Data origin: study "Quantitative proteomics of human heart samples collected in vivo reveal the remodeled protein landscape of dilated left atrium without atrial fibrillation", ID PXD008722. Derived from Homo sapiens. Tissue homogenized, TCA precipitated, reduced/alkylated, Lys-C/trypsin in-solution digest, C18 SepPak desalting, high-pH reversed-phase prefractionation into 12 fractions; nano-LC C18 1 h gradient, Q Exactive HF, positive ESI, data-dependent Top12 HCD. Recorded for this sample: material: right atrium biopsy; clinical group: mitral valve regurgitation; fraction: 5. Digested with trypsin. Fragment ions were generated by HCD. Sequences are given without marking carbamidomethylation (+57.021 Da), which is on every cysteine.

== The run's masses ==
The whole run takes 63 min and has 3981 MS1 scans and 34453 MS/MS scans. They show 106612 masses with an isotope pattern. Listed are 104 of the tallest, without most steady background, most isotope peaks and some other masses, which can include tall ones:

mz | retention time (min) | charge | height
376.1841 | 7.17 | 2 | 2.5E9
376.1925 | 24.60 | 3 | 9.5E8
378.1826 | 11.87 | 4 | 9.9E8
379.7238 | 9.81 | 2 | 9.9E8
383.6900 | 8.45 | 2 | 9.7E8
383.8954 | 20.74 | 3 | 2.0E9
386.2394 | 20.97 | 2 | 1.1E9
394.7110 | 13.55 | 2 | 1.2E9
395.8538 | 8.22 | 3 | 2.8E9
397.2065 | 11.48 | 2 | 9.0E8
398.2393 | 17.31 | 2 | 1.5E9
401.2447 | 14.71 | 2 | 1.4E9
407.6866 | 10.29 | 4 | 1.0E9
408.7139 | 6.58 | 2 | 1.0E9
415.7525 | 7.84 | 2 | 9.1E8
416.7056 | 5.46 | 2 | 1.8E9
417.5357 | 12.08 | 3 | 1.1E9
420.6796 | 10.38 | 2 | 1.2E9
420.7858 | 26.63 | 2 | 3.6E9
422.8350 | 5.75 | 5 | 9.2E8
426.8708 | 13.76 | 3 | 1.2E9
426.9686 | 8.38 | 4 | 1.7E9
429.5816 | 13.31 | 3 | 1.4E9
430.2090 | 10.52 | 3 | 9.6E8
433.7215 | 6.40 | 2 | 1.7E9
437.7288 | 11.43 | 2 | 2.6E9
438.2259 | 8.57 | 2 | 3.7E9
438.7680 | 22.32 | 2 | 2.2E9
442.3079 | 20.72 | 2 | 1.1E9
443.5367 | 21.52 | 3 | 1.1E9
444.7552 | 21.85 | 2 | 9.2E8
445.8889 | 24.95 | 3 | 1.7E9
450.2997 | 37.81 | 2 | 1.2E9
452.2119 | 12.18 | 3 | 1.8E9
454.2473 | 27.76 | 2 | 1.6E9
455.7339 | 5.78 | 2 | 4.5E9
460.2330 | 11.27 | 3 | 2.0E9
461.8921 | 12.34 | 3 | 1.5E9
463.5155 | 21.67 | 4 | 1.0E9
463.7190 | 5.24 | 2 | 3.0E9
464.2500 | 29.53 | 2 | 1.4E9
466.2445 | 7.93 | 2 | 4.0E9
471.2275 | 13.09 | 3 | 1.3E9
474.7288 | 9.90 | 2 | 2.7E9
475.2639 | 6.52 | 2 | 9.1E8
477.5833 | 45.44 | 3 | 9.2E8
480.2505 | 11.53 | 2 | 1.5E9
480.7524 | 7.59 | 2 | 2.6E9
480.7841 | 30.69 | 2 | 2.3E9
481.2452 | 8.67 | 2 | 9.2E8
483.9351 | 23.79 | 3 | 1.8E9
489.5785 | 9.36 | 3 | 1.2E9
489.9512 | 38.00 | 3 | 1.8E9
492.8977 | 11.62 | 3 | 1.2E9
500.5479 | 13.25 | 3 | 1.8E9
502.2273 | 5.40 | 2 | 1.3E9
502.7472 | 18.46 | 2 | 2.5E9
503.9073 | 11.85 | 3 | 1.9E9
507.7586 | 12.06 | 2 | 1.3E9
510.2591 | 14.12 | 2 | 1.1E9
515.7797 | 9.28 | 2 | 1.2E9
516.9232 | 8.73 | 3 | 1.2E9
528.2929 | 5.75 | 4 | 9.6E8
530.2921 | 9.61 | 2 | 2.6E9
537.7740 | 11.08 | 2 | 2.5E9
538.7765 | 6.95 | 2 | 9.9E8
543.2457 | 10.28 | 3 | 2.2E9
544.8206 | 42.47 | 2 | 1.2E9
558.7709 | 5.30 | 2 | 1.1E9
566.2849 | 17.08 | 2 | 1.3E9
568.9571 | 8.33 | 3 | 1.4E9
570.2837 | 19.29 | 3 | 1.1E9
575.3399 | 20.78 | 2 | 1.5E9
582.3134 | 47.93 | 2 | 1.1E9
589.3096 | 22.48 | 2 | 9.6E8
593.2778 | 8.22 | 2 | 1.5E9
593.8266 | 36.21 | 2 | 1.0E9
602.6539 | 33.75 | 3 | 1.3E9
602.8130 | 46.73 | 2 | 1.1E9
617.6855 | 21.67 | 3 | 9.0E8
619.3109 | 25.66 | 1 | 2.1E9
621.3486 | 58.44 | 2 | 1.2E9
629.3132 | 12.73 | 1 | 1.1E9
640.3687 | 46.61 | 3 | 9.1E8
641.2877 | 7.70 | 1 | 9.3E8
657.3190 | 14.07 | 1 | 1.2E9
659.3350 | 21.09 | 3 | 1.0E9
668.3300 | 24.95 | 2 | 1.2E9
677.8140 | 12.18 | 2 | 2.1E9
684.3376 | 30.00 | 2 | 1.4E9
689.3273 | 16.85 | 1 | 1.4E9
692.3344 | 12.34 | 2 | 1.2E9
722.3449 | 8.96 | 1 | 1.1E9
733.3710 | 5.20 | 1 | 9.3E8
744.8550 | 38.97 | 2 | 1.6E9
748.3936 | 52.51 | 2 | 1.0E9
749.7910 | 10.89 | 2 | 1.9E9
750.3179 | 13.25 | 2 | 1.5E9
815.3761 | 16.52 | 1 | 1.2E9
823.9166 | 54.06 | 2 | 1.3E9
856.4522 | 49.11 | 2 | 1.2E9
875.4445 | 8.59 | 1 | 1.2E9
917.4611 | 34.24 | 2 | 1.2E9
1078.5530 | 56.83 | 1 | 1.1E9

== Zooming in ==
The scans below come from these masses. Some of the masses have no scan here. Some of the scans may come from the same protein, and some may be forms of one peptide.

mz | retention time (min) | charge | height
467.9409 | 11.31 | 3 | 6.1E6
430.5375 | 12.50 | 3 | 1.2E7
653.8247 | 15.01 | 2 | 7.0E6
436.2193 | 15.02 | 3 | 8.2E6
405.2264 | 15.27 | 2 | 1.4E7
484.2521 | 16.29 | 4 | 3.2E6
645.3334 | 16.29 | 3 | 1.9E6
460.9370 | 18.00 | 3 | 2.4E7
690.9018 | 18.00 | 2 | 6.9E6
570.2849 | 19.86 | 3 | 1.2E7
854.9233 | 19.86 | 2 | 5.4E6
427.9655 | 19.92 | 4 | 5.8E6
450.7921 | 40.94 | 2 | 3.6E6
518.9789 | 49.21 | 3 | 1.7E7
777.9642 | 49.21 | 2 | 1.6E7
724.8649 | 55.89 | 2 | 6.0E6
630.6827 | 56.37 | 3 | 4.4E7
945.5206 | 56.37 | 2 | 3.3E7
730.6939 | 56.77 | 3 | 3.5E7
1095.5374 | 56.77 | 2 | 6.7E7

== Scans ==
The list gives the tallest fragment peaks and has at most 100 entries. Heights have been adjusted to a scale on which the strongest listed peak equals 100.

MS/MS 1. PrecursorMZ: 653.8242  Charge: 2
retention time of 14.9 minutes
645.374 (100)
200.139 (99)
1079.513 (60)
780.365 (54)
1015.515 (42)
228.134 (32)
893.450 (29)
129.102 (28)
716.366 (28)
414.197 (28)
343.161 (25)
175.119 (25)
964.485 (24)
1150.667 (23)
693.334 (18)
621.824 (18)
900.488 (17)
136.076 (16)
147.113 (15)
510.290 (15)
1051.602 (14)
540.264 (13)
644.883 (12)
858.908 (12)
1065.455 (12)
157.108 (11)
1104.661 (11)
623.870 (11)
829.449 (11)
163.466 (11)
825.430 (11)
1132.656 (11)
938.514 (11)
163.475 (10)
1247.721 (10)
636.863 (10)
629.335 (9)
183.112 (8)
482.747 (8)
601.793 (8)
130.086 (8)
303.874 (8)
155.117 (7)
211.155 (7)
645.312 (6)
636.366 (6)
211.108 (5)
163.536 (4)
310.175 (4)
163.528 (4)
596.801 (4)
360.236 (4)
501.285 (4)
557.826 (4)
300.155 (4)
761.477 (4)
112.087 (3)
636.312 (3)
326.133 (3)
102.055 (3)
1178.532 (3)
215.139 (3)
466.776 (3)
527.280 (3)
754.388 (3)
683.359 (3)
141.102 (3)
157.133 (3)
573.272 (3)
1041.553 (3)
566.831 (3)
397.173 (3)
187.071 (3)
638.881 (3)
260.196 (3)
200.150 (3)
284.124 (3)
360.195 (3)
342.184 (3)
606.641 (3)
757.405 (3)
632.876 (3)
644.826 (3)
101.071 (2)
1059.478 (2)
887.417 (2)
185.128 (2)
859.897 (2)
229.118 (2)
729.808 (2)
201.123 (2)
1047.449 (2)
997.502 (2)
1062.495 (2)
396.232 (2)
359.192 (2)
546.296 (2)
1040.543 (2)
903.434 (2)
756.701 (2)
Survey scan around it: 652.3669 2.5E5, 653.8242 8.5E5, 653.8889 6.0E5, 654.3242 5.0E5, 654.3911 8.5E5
Candidate sequences:
* NIDALSGM[Oxidation]EGRK	confident, 99%
Source protein: Troponin I, cardiac muscle (TNNI3, P19429)
Ion assignments: y_1 147.113, y_3 360.236, y_5 636.312, y_6 693.334, y_7 780.365, y_8 893.450, y_9 964.485, y_9++ 482.747, y_10 1079.513, y_10++ 540.264, y_11++ 596.801, b_2 228.134, b_3 343.161, b_4 414.197, b_5 527.280, y_1-H2O 129.102, y_1-NH3 130.086, y_6-CH4SO 629.335, y_7-CH4SO 716.366, y_8-CH4SO 829.449, y_9-CH4SO 900.488, y_10-CH4SO 1015.515, y_10-NH3 1062.495, b_2-NH3 211.108, b_3-NH3 326.133, b_4-NH3 397.173, a_2 200.139, prec-CH4SO++ 621.824, prec-NH3++ 645.312, AL-CO internal 157.133, LS-H2O internal 183.112, AL internal 185.128, DA internal 187.071, LS internal 201.123, ID internal 229.118, IDA internal 300.155, E immonium 102.055, R-NH3 immonium 112.087

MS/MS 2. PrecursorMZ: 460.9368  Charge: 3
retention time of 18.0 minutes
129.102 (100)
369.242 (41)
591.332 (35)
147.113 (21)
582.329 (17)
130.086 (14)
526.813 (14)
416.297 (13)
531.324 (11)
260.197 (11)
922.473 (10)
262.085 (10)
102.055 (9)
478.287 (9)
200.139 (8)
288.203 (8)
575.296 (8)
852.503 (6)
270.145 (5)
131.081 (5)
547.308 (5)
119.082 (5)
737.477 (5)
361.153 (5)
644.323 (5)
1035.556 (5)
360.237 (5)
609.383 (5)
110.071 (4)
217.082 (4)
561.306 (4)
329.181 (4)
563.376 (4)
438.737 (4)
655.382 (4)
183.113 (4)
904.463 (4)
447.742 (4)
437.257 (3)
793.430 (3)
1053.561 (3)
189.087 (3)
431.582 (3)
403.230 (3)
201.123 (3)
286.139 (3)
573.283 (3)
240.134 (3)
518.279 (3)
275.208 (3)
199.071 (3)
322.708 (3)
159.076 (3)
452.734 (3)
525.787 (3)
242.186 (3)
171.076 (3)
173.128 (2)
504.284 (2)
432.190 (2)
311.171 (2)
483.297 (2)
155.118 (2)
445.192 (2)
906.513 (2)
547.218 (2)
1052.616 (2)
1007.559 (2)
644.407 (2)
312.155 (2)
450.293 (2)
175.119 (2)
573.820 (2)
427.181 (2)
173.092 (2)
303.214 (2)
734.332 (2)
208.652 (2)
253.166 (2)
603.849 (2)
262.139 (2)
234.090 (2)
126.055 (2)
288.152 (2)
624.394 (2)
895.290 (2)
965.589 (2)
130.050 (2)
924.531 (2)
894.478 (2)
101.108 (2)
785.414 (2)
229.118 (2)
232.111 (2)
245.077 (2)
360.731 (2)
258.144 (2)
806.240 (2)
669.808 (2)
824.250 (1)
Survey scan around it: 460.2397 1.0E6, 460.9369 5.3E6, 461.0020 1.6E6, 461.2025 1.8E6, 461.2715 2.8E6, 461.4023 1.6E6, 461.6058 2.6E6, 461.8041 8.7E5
Candidate sequences:
* AKESLDLRAHLK	confident, 99%
Source protein: Troponin I, cardiac muscle (TNNI3, P19429)
Ion assignments: y_1 147.113, y_2 260.197, y_5 624.394, y_6 737.477, y_6++ 369.242, y_7 852.503, y_8 965.589, y_8++ 483.297, y_9 1052.616, y_9++ 526.813, y_10++ 591.332, y_11++ 655.382, y_11+++ 437.257, b_2 200.139, b_3 329.181, b_6 644.323, b_10++ 561.306, y_1-H2O 129.102, y_1-NH3 130.086, y_2-H2O 242.186, y_6-NH3++ 360.731, y_10-H2O++ 582.329, b_2-NH3 183.113, b_3-H2O 311.171, b_3-NH3 312.155, ESLD internal 445.192, LRAH internal 478.287, K immonium 101.108, E immonium 102.055, H immonium 110.071

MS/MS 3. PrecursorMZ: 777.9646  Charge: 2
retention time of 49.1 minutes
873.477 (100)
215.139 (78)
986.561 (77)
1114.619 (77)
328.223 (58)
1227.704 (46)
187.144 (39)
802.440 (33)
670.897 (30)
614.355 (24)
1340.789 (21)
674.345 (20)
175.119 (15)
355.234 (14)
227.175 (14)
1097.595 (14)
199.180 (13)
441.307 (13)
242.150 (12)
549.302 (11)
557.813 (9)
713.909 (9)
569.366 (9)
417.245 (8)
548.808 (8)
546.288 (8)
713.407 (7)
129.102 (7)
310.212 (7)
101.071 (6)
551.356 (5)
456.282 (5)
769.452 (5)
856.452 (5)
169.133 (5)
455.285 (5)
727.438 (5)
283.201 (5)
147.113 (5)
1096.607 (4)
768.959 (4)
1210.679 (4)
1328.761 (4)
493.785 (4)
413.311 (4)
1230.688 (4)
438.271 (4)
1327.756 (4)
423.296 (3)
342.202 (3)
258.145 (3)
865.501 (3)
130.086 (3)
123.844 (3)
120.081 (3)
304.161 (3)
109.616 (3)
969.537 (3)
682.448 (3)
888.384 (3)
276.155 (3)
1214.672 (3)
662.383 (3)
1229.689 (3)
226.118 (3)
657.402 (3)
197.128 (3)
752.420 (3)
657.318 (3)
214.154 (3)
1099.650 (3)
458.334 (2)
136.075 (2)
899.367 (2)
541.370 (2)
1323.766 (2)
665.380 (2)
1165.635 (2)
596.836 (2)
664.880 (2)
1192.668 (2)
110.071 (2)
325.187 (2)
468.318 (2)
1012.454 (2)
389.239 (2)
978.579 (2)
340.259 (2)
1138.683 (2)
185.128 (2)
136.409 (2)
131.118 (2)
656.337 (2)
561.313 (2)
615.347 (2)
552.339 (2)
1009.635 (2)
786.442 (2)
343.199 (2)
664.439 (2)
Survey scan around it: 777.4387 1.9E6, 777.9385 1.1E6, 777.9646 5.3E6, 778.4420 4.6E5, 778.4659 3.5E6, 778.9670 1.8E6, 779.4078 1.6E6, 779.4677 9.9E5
Candidate sequences:
* TLLLQIAKQELER	confident, 99%
Source protein: Troponin I, cardiac muscle (TNNI3, P19429)
Ion assignments: y_1 175.119, y_2 304.161, y_3 417.245, y_4 546.288, y_5 674.345, y_6 802.440, y_7 873.477, y_8 986.561, y_8++ 493.785, y_9 1114.619, y_9++ 557.813, y_10 1227.704, y_10++ 614.355, y_11 1340.789, y_11++ 670.897, y_12++ 727.438, b_2 215.139, b_3 328.223, b_4 441.307, b_5 569.366, b_6 682.448, b_9 1009.635, b_10 1138.683, y_5-H2O 656.337, y_5-NH3 657.318, y_7-NH3 856.452, y_8-NH3 969.537, y_9-H2O 1096.607, y_9-NH3 1097.595, y_9-H2O++ 548.808, y_9-NH3++ 549.302, y_10-NH3 1210.679, y_11-NH3 1323.766, y_11-NH3++ 662.383, b_2-H2O 197.128, b_3-H2O 310.212, b_4-H2O 423.296, b_5-H2O 551.356, b_5-NH3 552.339, b_6-H2O 664.439, a_2 187.144, a_4 413.311, a_5 541.370, prec-H2O++ 768.959, prec-NH3++ 769.452, IA internal 185.128, LL-CO internal 199.180, LQ-CO internal 214.154, LL internal 227.175, LQ internal 242.150, LLL internal 340.259, LLQ internal 355.234, LLLQ internal 468.318, Q immonium 101.071
Likely co-fragmented peptide: GAPVGGHILSYLLEK, 2+, precursor 777.44. Ions: y_1 147.113, b_3 226.118, y_2 276.155, b_4 325.187, y_3 389.239, y_6 752.420, y_7 865.501, y_8 978.579, b_12 1165.635, y_11 1229.689, y_12 1328.761

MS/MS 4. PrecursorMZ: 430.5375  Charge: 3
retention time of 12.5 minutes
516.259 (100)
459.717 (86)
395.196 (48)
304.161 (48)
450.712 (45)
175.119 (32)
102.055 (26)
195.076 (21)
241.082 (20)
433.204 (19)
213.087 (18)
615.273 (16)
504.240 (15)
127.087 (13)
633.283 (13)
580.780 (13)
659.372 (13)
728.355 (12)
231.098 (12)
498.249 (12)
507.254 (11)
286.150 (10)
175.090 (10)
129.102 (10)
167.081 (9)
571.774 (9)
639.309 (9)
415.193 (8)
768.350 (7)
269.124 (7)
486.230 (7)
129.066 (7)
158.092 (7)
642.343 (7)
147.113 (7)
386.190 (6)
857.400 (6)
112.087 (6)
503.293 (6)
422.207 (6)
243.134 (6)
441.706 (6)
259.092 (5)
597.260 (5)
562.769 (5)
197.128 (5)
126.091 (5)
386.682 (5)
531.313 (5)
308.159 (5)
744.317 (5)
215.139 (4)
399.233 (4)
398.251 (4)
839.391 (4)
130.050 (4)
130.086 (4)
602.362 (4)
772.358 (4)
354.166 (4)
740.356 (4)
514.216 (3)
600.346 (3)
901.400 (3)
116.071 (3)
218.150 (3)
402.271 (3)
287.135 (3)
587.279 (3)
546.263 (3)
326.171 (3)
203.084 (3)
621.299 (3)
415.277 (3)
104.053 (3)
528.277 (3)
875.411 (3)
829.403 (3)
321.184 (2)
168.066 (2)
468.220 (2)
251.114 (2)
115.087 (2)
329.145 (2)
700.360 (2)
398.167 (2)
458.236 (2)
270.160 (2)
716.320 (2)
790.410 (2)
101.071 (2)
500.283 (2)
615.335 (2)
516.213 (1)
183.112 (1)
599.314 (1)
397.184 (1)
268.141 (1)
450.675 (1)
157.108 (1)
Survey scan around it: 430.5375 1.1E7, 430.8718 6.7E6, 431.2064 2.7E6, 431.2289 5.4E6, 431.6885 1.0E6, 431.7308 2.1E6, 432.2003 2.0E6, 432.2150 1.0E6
Candidate sequences:
* Q[Deamidated]ELEREAEER	confident, 99%
Source protein: Troponin I, cardiac muscle (TNNI3, P19429)
Ion assignments: y_1 175.119, y_2 304.161, y_3 433.204, y_4 504.240, y_5 633.283, y_6++ 395.196, y_7++ 459.717, y_8++ 516.259, y_9++ 580.780, b_2 259.092, b_7 857.400, y_1-H2O 157.108, y_1-NH3 158.092, y_2-H2O 286.150, y_2-NH3 287.135, y_3-H2O 415.193, y_4-H2O 486.230, y_5-H2O 615.273, y_6-NH3 772.358, y_6-H2O++ 386.190, y_6-NH3++ 386.682, y_7-NH3 901.400, y_7-H2O++ 450.712, y_8-H2O++ 507.254, y_9-H2O++ 571.774, b_2-H2O 241.082, b_3-H2O 354.166, b_5-H2O 639.309, b_6-H2O 768.350, b_7-H2O 839.391, a_1 102.055, a_2 231.098, a_7 829.403, EL-CO internal 215.139, EL internal 243.134, LER internal 399.233, ELER internal 528.277, R-NH3 immonium 112.087

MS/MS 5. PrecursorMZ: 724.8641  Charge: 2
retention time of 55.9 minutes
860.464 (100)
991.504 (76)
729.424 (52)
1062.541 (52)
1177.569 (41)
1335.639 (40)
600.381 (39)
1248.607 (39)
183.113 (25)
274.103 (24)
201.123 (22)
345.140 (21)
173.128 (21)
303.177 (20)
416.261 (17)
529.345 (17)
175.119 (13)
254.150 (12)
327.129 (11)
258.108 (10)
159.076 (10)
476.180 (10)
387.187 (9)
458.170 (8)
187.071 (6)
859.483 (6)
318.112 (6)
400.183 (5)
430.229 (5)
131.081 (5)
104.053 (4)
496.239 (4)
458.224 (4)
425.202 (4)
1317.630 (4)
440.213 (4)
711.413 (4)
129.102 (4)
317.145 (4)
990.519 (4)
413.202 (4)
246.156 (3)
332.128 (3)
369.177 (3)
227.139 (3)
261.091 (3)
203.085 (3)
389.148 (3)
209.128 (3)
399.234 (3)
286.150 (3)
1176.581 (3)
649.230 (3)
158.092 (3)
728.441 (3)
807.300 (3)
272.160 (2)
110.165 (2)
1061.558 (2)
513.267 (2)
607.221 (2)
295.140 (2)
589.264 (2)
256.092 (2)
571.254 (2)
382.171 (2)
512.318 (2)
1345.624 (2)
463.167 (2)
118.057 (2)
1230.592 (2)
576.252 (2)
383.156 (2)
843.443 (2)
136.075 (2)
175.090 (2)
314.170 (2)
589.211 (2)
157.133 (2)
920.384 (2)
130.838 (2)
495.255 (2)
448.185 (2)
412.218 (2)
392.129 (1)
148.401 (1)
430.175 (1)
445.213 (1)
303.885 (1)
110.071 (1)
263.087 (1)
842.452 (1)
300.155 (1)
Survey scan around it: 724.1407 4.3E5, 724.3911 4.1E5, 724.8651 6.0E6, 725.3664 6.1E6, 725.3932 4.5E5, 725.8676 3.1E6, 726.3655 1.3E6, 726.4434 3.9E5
Candidate sequences:
* ISADAMMQ[Deamidated]ALLGAR	confident, 99%
Source protein: Troponin I, cardiac muscle (TNNI3, P19429)
Ion assignments: y_1 175.119, y_2 246.156, y_3 303.177, y_4 416.261, y_5 529.345, y_6 600.381, y_7 729.424, y_8 860.464, y_9 991.504, y_10 1062.541, y_11 1177.569, y_12 1248.607, y_13 1335.639, b_2 201.123, b_3 272.160, b_4 387.187, b_5 458.224, b_6 589.264, b_9 920.384, y_1-NH3 158.092, y_3-NH3 286.150, y_4-NH3 399.234, y_5-NH3 512.318, y_8-NH3 843.443, y_12-H2O 1230.592, y_13-H2O 1317.630, b_2-H2O 183.113, b_3-H2O 254.150, b_4-H2O 369.177, b_5-H2O 440.213, b_6-H2O 571.254, a_2 173.128, a_5 430.229, SA-CO internal 131.081, SA internal 159.076, AM-CO internal 175.090, AD internal 187.071, AM internal 203.085, SAD-H2O internal 256.092, ADA internal 258.108, MQ[Deamidated] internal 261.091, MM internal 263.087, SAD internal 274.103, Q[Deamidated]AL internal 314.170, DAM internal 318.112, MQ[Deamidated]A internal 332.128, SADA internal 345.140, ADAM internal 389.148, MMQ[Deamidated] internal 392.129, MQ[Deamidated]AL internal 445.213, AMMQ[Deamidated] internal 463.167, M immonium 104.053

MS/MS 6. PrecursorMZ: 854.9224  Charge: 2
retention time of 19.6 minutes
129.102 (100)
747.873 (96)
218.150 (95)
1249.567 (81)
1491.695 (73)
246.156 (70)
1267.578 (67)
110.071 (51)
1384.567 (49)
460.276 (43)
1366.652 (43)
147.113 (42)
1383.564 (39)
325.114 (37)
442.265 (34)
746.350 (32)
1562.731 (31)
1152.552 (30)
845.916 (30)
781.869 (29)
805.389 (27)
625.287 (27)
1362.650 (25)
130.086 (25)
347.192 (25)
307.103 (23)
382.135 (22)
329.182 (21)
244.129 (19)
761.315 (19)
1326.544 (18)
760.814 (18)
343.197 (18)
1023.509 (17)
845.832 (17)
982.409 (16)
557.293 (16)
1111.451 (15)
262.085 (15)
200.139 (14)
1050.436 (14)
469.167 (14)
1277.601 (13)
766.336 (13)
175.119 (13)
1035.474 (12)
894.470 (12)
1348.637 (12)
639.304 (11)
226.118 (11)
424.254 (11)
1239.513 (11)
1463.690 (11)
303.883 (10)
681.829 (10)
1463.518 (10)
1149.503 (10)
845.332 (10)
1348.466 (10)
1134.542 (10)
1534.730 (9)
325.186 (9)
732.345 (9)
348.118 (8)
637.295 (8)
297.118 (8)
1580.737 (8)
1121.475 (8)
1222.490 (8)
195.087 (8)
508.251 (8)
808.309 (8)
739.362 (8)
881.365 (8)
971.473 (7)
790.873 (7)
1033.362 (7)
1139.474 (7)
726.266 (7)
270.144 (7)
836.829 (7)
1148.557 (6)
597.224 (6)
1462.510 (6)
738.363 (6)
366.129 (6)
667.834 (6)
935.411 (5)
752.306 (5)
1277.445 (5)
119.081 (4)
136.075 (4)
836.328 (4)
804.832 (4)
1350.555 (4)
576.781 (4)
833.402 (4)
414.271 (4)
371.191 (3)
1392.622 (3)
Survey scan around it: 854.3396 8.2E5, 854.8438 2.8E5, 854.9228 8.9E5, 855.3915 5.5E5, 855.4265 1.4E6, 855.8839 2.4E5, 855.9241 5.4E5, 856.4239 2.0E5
Candidate sequences:
* VDKVDEERYDIEAK	confident, 99%
Source protein: Troponin I, cardiac muscle (TNNI3, P19429)
Ion assignments: y_1 147.113, y_2 218.150, y_3 347.192, y_4 460.276, y_6 738.363, y_7 894.470, y_8 1023.509, y_9 1152.552, y_9++ 576.781, y_10 1267.578, y_11 1366.652, y_12++ 747.873, y_13++ 805.389, b_3 343.197, b_4 442.265, b_5 557.293, b_8 971.473, b_9 1134.542, b_10 1249.567, b_10++ 625.287, b_11 1362.650, b_11++ 681.829, b_12 1491.695, b_12++ 746.350, b_13 1562.731, b_13++ 781.869, y_1-H2O 129.102, y_1-NH3 130.086, y_2-H2O 200.139, y_3-H2O 329.182, y_11-H2O 1348.637, y_12-NH3++ 739.362, b_3-H2O 325.186, b_4-H2O 424.254, a_4 414.271, a_12 1463.690, a_13 1534.730, prec-H2O++ 845.916, DK internal 244.129, Y immonium 136.075

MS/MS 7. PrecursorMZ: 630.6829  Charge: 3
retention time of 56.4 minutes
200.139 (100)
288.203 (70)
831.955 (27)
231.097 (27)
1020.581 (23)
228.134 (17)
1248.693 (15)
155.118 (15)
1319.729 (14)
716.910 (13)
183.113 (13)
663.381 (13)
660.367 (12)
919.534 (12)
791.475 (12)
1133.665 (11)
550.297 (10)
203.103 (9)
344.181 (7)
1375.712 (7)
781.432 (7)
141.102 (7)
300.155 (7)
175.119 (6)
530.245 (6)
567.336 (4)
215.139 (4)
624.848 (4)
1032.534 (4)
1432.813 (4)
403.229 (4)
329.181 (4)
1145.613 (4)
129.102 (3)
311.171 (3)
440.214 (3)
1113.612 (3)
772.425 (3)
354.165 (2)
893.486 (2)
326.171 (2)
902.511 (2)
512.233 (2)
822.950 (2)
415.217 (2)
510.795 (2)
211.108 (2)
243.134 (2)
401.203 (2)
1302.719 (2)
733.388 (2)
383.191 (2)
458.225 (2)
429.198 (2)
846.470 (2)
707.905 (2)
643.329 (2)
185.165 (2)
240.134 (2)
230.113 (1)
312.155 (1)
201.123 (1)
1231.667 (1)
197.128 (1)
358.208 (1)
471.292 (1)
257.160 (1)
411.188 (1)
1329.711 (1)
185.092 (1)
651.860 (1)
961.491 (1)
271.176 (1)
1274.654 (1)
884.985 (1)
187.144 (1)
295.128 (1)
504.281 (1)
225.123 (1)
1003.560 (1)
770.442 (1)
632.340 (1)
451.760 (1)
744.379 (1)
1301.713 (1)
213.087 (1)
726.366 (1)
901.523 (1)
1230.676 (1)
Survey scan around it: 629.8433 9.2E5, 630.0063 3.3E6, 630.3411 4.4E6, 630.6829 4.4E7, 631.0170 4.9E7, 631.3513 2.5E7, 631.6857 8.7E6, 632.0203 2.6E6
Candidate sequences:
* NITEIADLTQKIFDLR	confident, 99%
Source protein: Troponin I, cardiac muscle (TNNI3, P19429)
Ion assignments: y_1 175.119, y_2 288.203, y_3 403.229, y_4 550.297, y_5 663.381, y_6 791.475, y_7 919.534, y_8 1020.581, y_8++ 510.795, y_9 1133.665, y_9++ 567.336, y_10 1248.693, y_10++ 624.848, y_11 1319.729, y_11++ 660.367, y_12 1432.813, y_12++ 716.910, y_13++ 781.432, y_14++ 831.955, b_2 228.134, b_3 329.181, b_4 458.225, y_2-NH3 271.176, y_7-H2O 901.523, y_7-NH3 902.511, y_7-NH3++ 451.760, y_8-NH3 1003.560, y_10-H2O 1230.676, y_10-NH3 1231.667, y_11-H2O 1301.713, y_11-NH3++ 651.860, y_12-H2O++ 707.905, y_13-H2O++ 772.425, y_14-H2O++ 822.950, b_2-NH3 211.108, b_3-H2O 311.171, b_3-NH3 312.155, b_4-H2O 440.214, a_2 200.139, IT-CO internal 187.144, IT-H2O internal 197.128, TE-CO internal 203.103, TE-H2O internal 213.087, IT internal 215.139, EI-H2O internal 225.123, TQ internal 230.113, TE internal 231.097, EI internal 243.134, QK internal 257.160, IAD internal 300.155, ITE-H2O internal 326.171, ITE internal 344.181, TQK internal 358.208, ADLT internal 401.203, TEIA internal 415.217, EIAD internal 429.198, LTQK internal 471.292, KIFD internal 504.281

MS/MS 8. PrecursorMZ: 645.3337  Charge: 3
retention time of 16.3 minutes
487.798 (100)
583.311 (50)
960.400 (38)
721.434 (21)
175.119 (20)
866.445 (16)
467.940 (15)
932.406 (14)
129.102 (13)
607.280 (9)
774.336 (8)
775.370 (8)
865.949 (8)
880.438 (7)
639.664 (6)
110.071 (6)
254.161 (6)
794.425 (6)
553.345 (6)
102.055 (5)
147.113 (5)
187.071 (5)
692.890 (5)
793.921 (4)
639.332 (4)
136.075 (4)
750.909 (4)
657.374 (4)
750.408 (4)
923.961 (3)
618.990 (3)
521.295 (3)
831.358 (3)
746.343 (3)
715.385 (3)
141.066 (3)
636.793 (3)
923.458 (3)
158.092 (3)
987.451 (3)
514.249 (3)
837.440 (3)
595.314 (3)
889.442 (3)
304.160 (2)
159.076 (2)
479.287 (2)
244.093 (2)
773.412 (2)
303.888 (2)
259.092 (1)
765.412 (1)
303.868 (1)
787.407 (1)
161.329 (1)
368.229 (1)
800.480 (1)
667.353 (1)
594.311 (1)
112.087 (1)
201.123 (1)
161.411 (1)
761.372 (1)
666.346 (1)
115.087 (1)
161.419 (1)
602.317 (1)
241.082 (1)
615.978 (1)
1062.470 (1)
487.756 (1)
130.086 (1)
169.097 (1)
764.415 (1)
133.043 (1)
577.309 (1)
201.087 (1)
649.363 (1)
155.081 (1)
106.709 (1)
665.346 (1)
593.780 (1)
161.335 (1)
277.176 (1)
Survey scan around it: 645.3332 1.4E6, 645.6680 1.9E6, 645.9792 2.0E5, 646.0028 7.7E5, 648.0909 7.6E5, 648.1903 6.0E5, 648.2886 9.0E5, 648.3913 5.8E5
Candidate sequences:
* ADGSSDAAREPRPAPAPIR	probable, 90%
Source protein: Troponin I, cardiac muscle (TNNI3, P19429)
Ion assignments: y_1 175.119, y_5 553.345, y_5++ 277.176, y_7 721.434, y_9++ 487.798, y_17+++ 583.311, b_2 187.071, b_3 244.093, b_9 831.358, b_10 960.400, b_12++ 607.280, b_16++ 775.370, b_18++ 880.438, y_1-NH3 158.092, y_3-NH3 368.229, y_9-NH3++ 479.287, y_12-NH3++ 657.374, y_13-NH3++ 692.890, y_14-NH3++ 750.408, y_15-NH3++ 793.921, y_16-NH3++ 837.440, y_17-NH3++ 865.949, y_18-NH3++ 923.458, a_2 159.076, a_10 932.406, prec-H2O+++ 639.332, PA internal 169.097, PR internal 254.161, E immonium 102.055, R-NH3 immonium 112.087, prec-H2O+++ iso1 639.664, y_14-NH3++ iso1 750.909, y_15-NH3++ iso1 794.425, y_17-NH3++ iso1 866.445, y_18-NH3++ iso1 923.961

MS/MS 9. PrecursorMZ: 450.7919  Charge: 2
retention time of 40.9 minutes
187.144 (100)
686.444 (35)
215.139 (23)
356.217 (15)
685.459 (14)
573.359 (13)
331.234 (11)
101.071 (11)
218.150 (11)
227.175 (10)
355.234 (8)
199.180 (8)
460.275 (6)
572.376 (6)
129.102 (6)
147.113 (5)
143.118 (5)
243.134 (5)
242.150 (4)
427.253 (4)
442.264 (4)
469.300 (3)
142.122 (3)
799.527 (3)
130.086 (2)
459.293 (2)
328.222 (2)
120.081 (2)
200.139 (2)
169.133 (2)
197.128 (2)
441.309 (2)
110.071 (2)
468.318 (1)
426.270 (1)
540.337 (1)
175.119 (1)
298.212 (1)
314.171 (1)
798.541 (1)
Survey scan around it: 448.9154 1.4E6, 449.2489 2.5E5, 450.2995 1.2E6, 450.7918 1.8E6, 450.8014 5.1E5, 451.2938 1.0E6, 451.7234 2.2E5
Against scan 3, the neutral mass is about 654.35 Da lighter. Recurring here: that scan's b_2, b_3 and b_4. Moved by the same mass: scan 3's y_9 to 460.275 (y_4 here), y_10 to 573.359 (y_5 here), y_11 to 686.444 (y_6 here).
Candidate sequences:
* TLLLQ[Deamidated]IAK	confident, 99%
Source protein: Troponin I, cardiac muscle (TNNI3, P19429)
Ion assignments: y_1 147.113, y_2 218.150, y_3 331.234, y_4 460.275, y_5 573.359, y_6 686.444, y_7 799.527, b_2 215.139, b_3 328.222, b_4 441.309, y_1-H2O 129.102, y_1-NH3 130.086, y_2-H2O 200.139, y_4-H2O 442.264, b_2-H2O 197.128, a_2 187.144, LL-CO internal 199.180, LL internal 227.175, LQ[Deamidated] internal 243.134, Q[Deamidated]IA internal 314.171, LLQ[Deamidated] internal 356.217, LQ[Deamidated]IA internal 427.253, LLLQ[Deamidated] internal 469.300

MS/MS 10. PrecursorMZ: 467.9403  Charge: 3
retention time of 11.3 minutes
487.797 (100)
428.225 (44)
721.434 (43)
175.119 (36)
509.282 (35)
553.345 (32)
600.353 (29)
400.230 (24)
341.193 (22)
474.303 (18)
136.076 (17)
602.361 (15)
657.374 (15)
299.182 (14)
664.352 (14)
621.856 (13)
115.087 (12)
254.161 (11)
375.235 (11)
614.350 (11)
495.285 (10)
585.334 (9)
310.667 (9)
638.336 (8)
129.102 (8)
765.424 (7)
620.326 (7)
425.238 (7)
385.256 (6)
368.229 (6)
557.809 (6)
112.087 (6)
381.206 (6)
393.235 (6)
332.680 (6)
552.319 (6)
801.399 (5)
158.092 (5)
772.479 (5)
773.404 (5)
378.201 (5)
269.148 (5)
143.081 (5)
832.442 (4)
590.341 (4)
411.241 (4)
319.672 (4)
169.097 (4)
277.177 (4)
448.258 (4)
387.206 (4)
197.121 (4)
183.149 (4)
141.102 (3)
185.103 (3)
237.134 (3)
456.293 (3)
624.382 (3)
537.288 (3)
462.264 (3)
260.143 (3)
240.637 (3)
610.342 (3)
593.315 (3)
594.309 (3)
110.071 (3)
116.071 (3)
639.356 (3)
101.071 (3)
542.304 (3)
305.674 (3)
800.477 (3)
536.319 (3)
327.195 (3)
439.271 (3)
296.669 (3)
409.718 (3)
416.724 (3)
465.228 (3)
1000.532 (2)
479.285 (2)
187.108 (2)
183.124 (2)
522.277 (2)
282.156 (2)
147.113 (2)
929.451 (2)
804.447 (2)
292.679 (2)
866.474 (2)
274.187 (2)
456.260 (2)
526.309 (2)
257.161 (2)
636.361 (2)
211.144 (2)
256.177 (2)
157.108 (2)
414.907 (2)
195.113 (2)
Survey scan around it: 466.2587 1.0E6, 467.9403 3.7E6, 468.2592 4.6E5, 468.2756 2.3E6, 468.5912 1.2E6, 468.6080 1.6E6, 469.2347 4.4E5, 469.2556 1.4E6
Relative to scan 8, this peptide measures about 532.18 Da lighter. The peaks in common include scan 8's y_1, y_5, y_5++, y_7 and y_9++. Shifted by that mass, divided by the ion's charge: that scan's b_9 to 299.182 (b_3 here), b_10 to 428.225 (b_4 here), b_12++ to 341.193 (b_6++ here), b_16++ to 509.282 (b_10++ here), b_18++ to 614.350 (b_12++ here).
Candidate sequences:
* AAREPRPAPAPIR	confident, 99%
Source protein: Troponin I, cardiac muscle (TNNI3, P19429)
Ion assignments: y_1 175.119, y_3 385.256, y_4 456.293, y_5 553.345, y_5++ 277.177, y_6 624.382, y_7 721.434, y_8++ 439.271, y_9++ 487.797, y_10++ 552.319, b_2 143.081, b_3 299.182, b_4 428.225, b_6++ 341.193, b_8++ 425.238, b_10++ 509.282, b_11++ 557.809, b_12++ 614.350, y_1-H2O 157.108, y_1-NH3 158.092, y_3-NH3 368.229, y_5-NH3 536.319, y_9-NH3++ 479.285, y_11-NH3++ 621.856, y_12-NH3++ 657.374, b_3-NH3 282.156, b_6-NH3 664.352, b_6-NH3++ 332.680, b_7-NH3++ 381.206, b_8-NH3 832.442, b_8-NH3++ 416.724, b_10-NH3 1000.532, a_2 115.087, a_4 400.230, prec-NH3+++ 462.264, PA-CO internal 141.102, PA internal 169.097, PI-CO internal 183.149, PI internal 211.144, PR internal 254.161, PRPAPA internal 590.341, R-NH3 immonium 112.087

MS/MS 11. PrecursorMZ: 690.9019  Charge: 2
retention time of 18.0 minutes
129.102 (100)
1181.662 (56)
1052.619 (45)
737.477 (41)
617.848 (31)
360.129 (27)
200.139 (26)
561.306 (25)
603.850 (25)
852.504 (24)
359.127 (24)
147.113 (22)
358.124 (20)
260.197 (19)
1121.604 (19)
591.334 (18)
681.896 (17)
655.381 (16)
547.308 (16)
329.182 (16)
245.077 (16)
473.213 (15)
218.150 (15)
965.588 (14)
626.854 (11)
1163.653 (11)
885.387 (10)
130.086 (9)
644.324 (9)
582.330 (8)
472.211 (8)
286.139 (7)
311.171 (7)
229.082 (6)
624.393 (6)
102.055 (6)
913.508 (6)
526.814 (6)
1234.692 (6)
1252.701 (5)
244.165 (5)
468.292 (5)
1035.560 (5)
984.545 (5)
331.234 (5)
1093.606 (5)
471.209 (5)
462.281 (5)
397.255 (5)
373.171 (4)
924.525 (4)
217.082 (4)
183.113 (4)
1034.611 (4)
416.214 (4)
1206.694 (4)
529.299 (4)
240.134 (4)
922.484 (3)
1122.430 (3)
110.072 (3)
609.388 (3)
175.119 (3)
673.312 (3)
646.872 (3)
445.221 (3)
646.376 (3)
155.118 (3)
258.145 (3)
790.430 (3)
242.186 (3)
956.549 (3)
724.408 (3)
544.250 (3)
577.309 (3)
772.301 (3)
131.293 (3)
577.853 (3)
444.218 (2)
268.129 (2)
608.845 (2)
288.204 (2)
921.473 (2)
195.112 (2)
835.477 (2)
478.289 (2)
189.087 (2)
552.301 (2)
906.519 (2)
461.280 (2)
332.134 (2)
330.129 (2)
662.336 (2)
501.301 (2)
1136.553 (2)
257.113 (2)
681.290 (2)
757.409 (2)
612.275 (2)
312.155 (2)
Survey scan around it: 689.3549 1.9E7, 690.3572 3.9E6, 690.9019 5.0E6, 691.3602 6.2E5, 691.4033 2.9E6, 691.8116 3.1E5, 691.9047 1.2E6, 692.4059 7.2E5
The same neutral mass as scan 2, in a different charge state and at about the same time. The peaks in common include scan 2's y_5, y_6, y_7, y_8, y_9, y_9++, y_10++ and y_11++.
Candidate sequences:
* AKESLDLRAHLK	confident, 99%
Source protein: Troponin I, cardiac muscle (TNNI3, P19429)
Ion assignments: y_1 147.113, y_2 260.197, y_3 397.255, y_4 468.292, y_5 624.393, y_6 737.477, y_7 852.504, y_8 965.588, y_9 1052.619, y_9++ 526.814, y_10 1181.662, y_10++ 591.334, y_11++ 655.381, b_2 200.139, b_3 329.182, b_4 416.214, b_5 529.299, b_6 644.324, b_7 757.409, b_8 913.508, b_9 984.545, b_10 1121.604, b_10++ 561.306, b_11 1234.692, b_11++ 617.848, y_1-H2O 129.102, y_1-NH3 130.086, y_2-H2O 242.186, y_7-NH3 835.477, y_9-H2O 1034.611, y_10-H2O 1163.653, y_10-H2O++ 582.330, y_11-H2O++ 646.376, y_11-NH3++ 646.872, b_2-NH3 183.113, b_3-H2O 311.171, b_3-NH3 312.155, b_10-H2O++ 552.301, b_11-H2O++ 608.845, a_5 501.301, a_9 956.549, a_10 1093.606, a_11 1206.694, prec-H2O++ 681.896, ES-CO internal 189.087, ES internal 217.082, KE-H2O internal 240.134, KE internal 258.145, LRAH internal 478.289, E immonium 102.055, H immonium 110.072

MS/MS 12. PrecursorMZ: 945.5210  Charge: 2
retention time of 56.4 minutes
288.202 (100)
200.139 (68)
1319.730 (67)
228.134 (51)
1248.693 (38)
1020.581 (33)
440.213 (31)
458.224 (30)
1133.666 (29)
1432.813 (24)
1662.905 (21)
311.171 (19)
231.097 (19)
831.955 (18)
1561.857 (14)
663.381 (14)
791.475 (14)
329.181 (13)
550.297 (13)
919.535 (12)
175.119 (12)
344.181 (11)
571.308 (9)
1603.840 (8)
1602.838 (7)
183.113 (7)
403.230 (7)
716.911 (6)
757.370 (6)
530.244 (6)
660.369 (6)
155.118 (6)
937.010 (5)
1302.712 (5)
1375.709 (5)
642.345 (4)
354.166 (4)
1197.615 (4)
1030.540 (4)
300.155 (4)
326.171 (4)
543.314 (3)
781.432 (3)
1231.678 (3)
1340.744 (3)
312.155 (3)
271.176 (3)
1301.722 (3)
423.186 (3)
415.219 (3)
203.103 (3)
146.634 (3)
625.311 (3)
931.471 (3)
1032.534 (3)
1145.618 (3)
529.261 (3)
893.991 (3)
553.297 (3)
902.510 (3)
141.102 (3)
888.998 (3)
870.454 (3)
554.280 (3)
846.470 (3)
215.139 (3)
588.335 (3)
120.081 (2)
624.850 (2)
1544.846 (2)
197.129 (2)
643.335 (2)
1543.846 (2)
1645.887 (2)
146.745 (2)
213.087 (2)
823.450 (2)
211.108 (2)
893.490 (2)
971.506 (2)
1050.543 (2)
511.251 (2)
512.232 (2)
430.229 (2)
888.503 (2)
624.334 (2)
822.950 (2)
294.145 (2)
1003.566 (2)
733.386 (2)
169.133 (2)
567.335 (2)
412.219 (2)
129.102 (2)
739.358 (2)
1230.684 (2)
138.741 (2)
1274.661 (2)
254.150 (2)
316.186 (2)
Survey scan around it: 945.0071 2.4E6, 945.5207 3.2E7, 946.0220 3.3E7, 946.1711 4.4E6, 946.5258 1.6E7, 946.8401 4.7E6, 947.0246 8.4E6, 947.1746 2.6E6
Same neutral mass as scan 7, in a different charge state and at about the same time. The peaks in common include scan 7's y_10, y_10++, y_11, y_11++, y_12, y_12++, y_13++ and y_14++.
Candidate sequences:
* NITEIADLTQKIFDLR	confident, 99%
Source protein: Troponin I, cardiac muscle (TNNI3, P19429)
Ion assignments: y_1 175.119, y_2 288.202, y_3 403.230, y_4 550.297, y_5 663.381, y_6 791.475, y_7 919.535, y_8 1020.581, y_9 1133.666, y_9++ 567.335, y_10 1248.693, y_10++ 624.850, y_11 1319.730, y_11++ 660.369, y_12 1432.813, y_12++ 716.911, y_13 1561.857, y_13++ 781.432, y_14 1662.905, y_14++ 831.955, y_15++ 888.503, b_2 228.134, b_3 329.181, b_4 458.224, b_5 571.308, b_6 642.345, b_7 757.370, b_8 870.454, b_9 971.506, b_12 1340.744, b_14 1602.838, y_2-NH3 271.176, y_7-NH3 902.510, y_10-H2O 1230.684, y_11-H2O 1301.722, y_11-NH3 1302.712, y_13-H2O 1543.846, y_14-NH3 1645.887, y_14-H2O++ 822.950, y_14-NH3++ 823.450, b_2-NH3 211.108, b_3-H2O 311.171, b_3-NH3 312.155, b_4-H2O 440.213, b_5-H2O 553.297, b_5-NH3 554.280, b_6-H2O 624.334, b_7-H2O 739.358, a_2 200.139, a_4 430.229, a_5 543.314, prec-NH3++ 937.010, IT-H2O internal 197.129, TE-CO internal 203.103, TE-H2O internal 213.087, IT internal 215.139, TE internal 231.097, IAD internal 300.155, ITE-H2O internal 326.171, ITE internal 344.181, TEIA internal 415.219, F immonium 120.081, y_15++ iso1 888.998, y_13-H2O iso1 1544.846, b_14 iso1 1603.840
Likely co-fragmented peptide: KLDSLTTSFGFPVGAATLVDEVGVDVAK, 3+, precursor 946.17. Ions: y_6 588.335, y_9 931.471, y_10 1030.540, b_10 1050.543, b_11 1197.615

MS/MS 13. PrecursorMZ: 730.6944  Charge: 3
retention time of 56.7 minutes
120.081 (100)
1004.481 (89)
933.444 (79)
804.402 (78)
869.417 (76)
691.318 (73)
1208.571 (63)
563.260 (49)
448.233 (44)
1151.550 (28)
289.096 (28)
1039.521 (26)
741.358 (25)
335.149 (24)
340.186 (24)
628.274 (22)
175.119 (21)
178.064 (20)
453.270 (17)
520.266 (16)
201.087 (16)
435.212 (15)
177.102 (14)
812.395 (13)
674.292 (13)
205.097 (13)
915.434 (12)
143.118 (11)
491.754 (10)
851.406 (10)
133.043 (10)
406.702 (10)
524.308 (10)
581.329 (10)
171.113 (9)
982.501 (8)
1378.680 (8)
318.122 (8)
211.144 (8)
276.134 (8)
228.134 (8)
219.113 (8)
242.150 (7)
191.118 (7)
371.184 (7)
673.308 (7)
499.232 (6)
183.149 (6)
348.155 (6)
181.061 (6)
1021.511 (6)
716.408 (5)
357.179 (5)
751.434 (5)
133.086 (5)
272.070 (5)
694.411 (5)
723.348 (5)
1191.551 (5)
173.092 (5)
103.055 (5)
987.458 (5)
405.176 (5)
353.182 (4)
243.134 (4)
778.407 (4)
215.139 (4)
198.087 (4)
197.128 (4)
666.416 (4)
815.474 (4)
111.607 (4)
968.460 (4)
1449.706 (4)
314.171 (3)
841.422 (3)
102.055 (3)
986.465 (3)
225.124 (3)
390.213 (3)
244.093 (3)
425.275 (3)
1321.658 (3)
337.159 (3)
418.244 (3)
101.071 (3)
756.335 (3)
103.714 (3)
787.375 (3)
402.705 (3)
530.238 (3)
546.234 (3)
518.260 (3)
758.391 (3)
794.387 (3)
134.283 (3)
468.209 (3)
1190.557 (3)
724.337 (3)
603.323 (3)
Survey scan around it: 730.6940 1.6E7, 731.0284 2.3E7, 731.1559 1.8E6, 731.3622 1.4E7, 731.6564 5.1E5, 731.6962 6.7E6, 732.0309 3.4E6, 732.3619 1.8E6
Candidate sequences:
* CQPLELAGLGFAELQDLCR	confident, 99%
Source protein: Troponin I, cardiac muscle (TNNI3, P19429)
Ion assignments: y_1 175.119, y_2 335.149, y_3 448.233, y_4 563.260, y_5 691.318, y_6 804.402, y_6++ 402.705, y_7 933.444, y_8 1004.481, y_9 1151.550, y_10 1208.571, y_11 1321.658, y_12 1378.680, y_13 1449.706, b_2 289.096, b_4 499.232, b_5 628.274, b_6 741.358, b_7 812.395, b_8 869.417, b_9 982.501, b_10 1039.521, y_2-NH3 318.122, y_4-NH3 546.234, y_5-H2O 673.308, y_5-NH3 674.292, y_5-H2O++ 337.159, y_6-NH3 787.375, y_7-H2O 915.434, y_8-H2O 986.465, y_8-NH3 987.458, y_10-H2O 1190.557, y_10-NH3 1191.551, b_2-NH3 272.070, b_6-H2O 723.348, b_6-NH3 724.337, b_7-H2O 794.387, b_8-H2O 851.406, b_10-H2O 1021.511, a_1 133.043, a_8 841.422, GL-CO internal 143.118, GL internal 171.113, AE-CO internal 173.092, GF-CO internal 177.102, PL-CO internal 183.149, FA-CO internal 191.118, AE internal 201.087, GF internal 205.097, PL internal 211.144, LE-CO internal 215.139, FA internal 219.113, LE-H2O internal 225.124, GLG internal 228.134, LQ internal 242.150, LE internal 243.134, QD internal 244.093, GFA internal 276.134, ELA internal 314.171, PLE internal 340.186, FAE internal 348.155, LQD internal 357.179, GFAE internal 405.176, PLEL internal 453.270, PLELA internal 524.308, PLELAG internal 581.329, Q immonium 101.071, E immonium 102.055, F immonium 120.081

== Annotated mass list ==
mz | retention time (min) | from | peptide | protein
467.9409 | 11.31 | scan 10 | AAREPRPAPAPIR | TNNI3
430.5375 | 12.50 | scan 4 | Q[Deamidated]ELEREAEER | TNNI3
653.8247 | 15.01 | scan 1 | NIDALSGM[Oxidation]EGRK | TNNI3
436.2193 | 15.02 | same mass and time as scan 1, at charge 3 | NIDALSGM[Oxidation]EGRK | TNNI3
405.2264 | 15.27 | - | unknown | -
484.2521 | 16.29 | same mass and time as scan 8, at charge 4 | ADGSSDAAREPRPAPAPIR | TNNI3
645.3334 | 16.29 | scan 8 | ADGSSDAAREPRPAPAPIR | TNNI3
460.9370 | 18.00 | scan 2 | AKESLDLRAHLK | TNNI3
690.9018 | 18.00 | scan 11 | AKESLDLRAHLK | TNNI3
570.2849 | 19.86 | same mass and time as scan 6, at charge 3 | VDKVDEERYDIEAK | TNNI3
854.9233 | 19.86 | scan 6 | VDKVDEERYDIEAK | TNNI3
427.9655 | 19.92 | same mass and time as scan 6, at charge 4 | VDKVDEERYDIEAK | TNNI3
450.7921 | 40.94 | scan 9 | TLLLQ[Deamidated]IAK | TNNI3
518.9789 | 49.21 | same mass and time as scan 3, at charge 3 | TLLLQIAKQELER | TNNI3
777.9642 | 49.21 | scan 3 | TLLLQIAKQELER | TNNI3
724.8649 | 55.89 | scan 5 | ISADAMMQ[Deamidated]ALLGAR | TNNI3
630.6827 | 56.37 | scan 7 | NITEIADLTQKIFDLR | TNNI3
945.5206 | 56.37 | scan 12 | NITEIADLTQKIFDLR | TNNI3
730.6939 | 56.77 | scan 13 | CQPLELAGLGFAELQDLCR | TNNI3
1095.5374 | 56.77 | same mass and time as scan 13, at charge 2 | CQPLELAGLGFAELQDLCR | TNNI3

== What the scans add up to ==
- Scans 1, 2, 3, 4, 5, 6, 7, 8, 9, 10, 11, 12 and 13: 11 peptides of Troponin I, cardiac muscle (TNNI3, P19429). These scans cover residues 2-20, 51-68, 80-98, 104-117, 121-136, 149-174 and 194-205 of its 210 residues.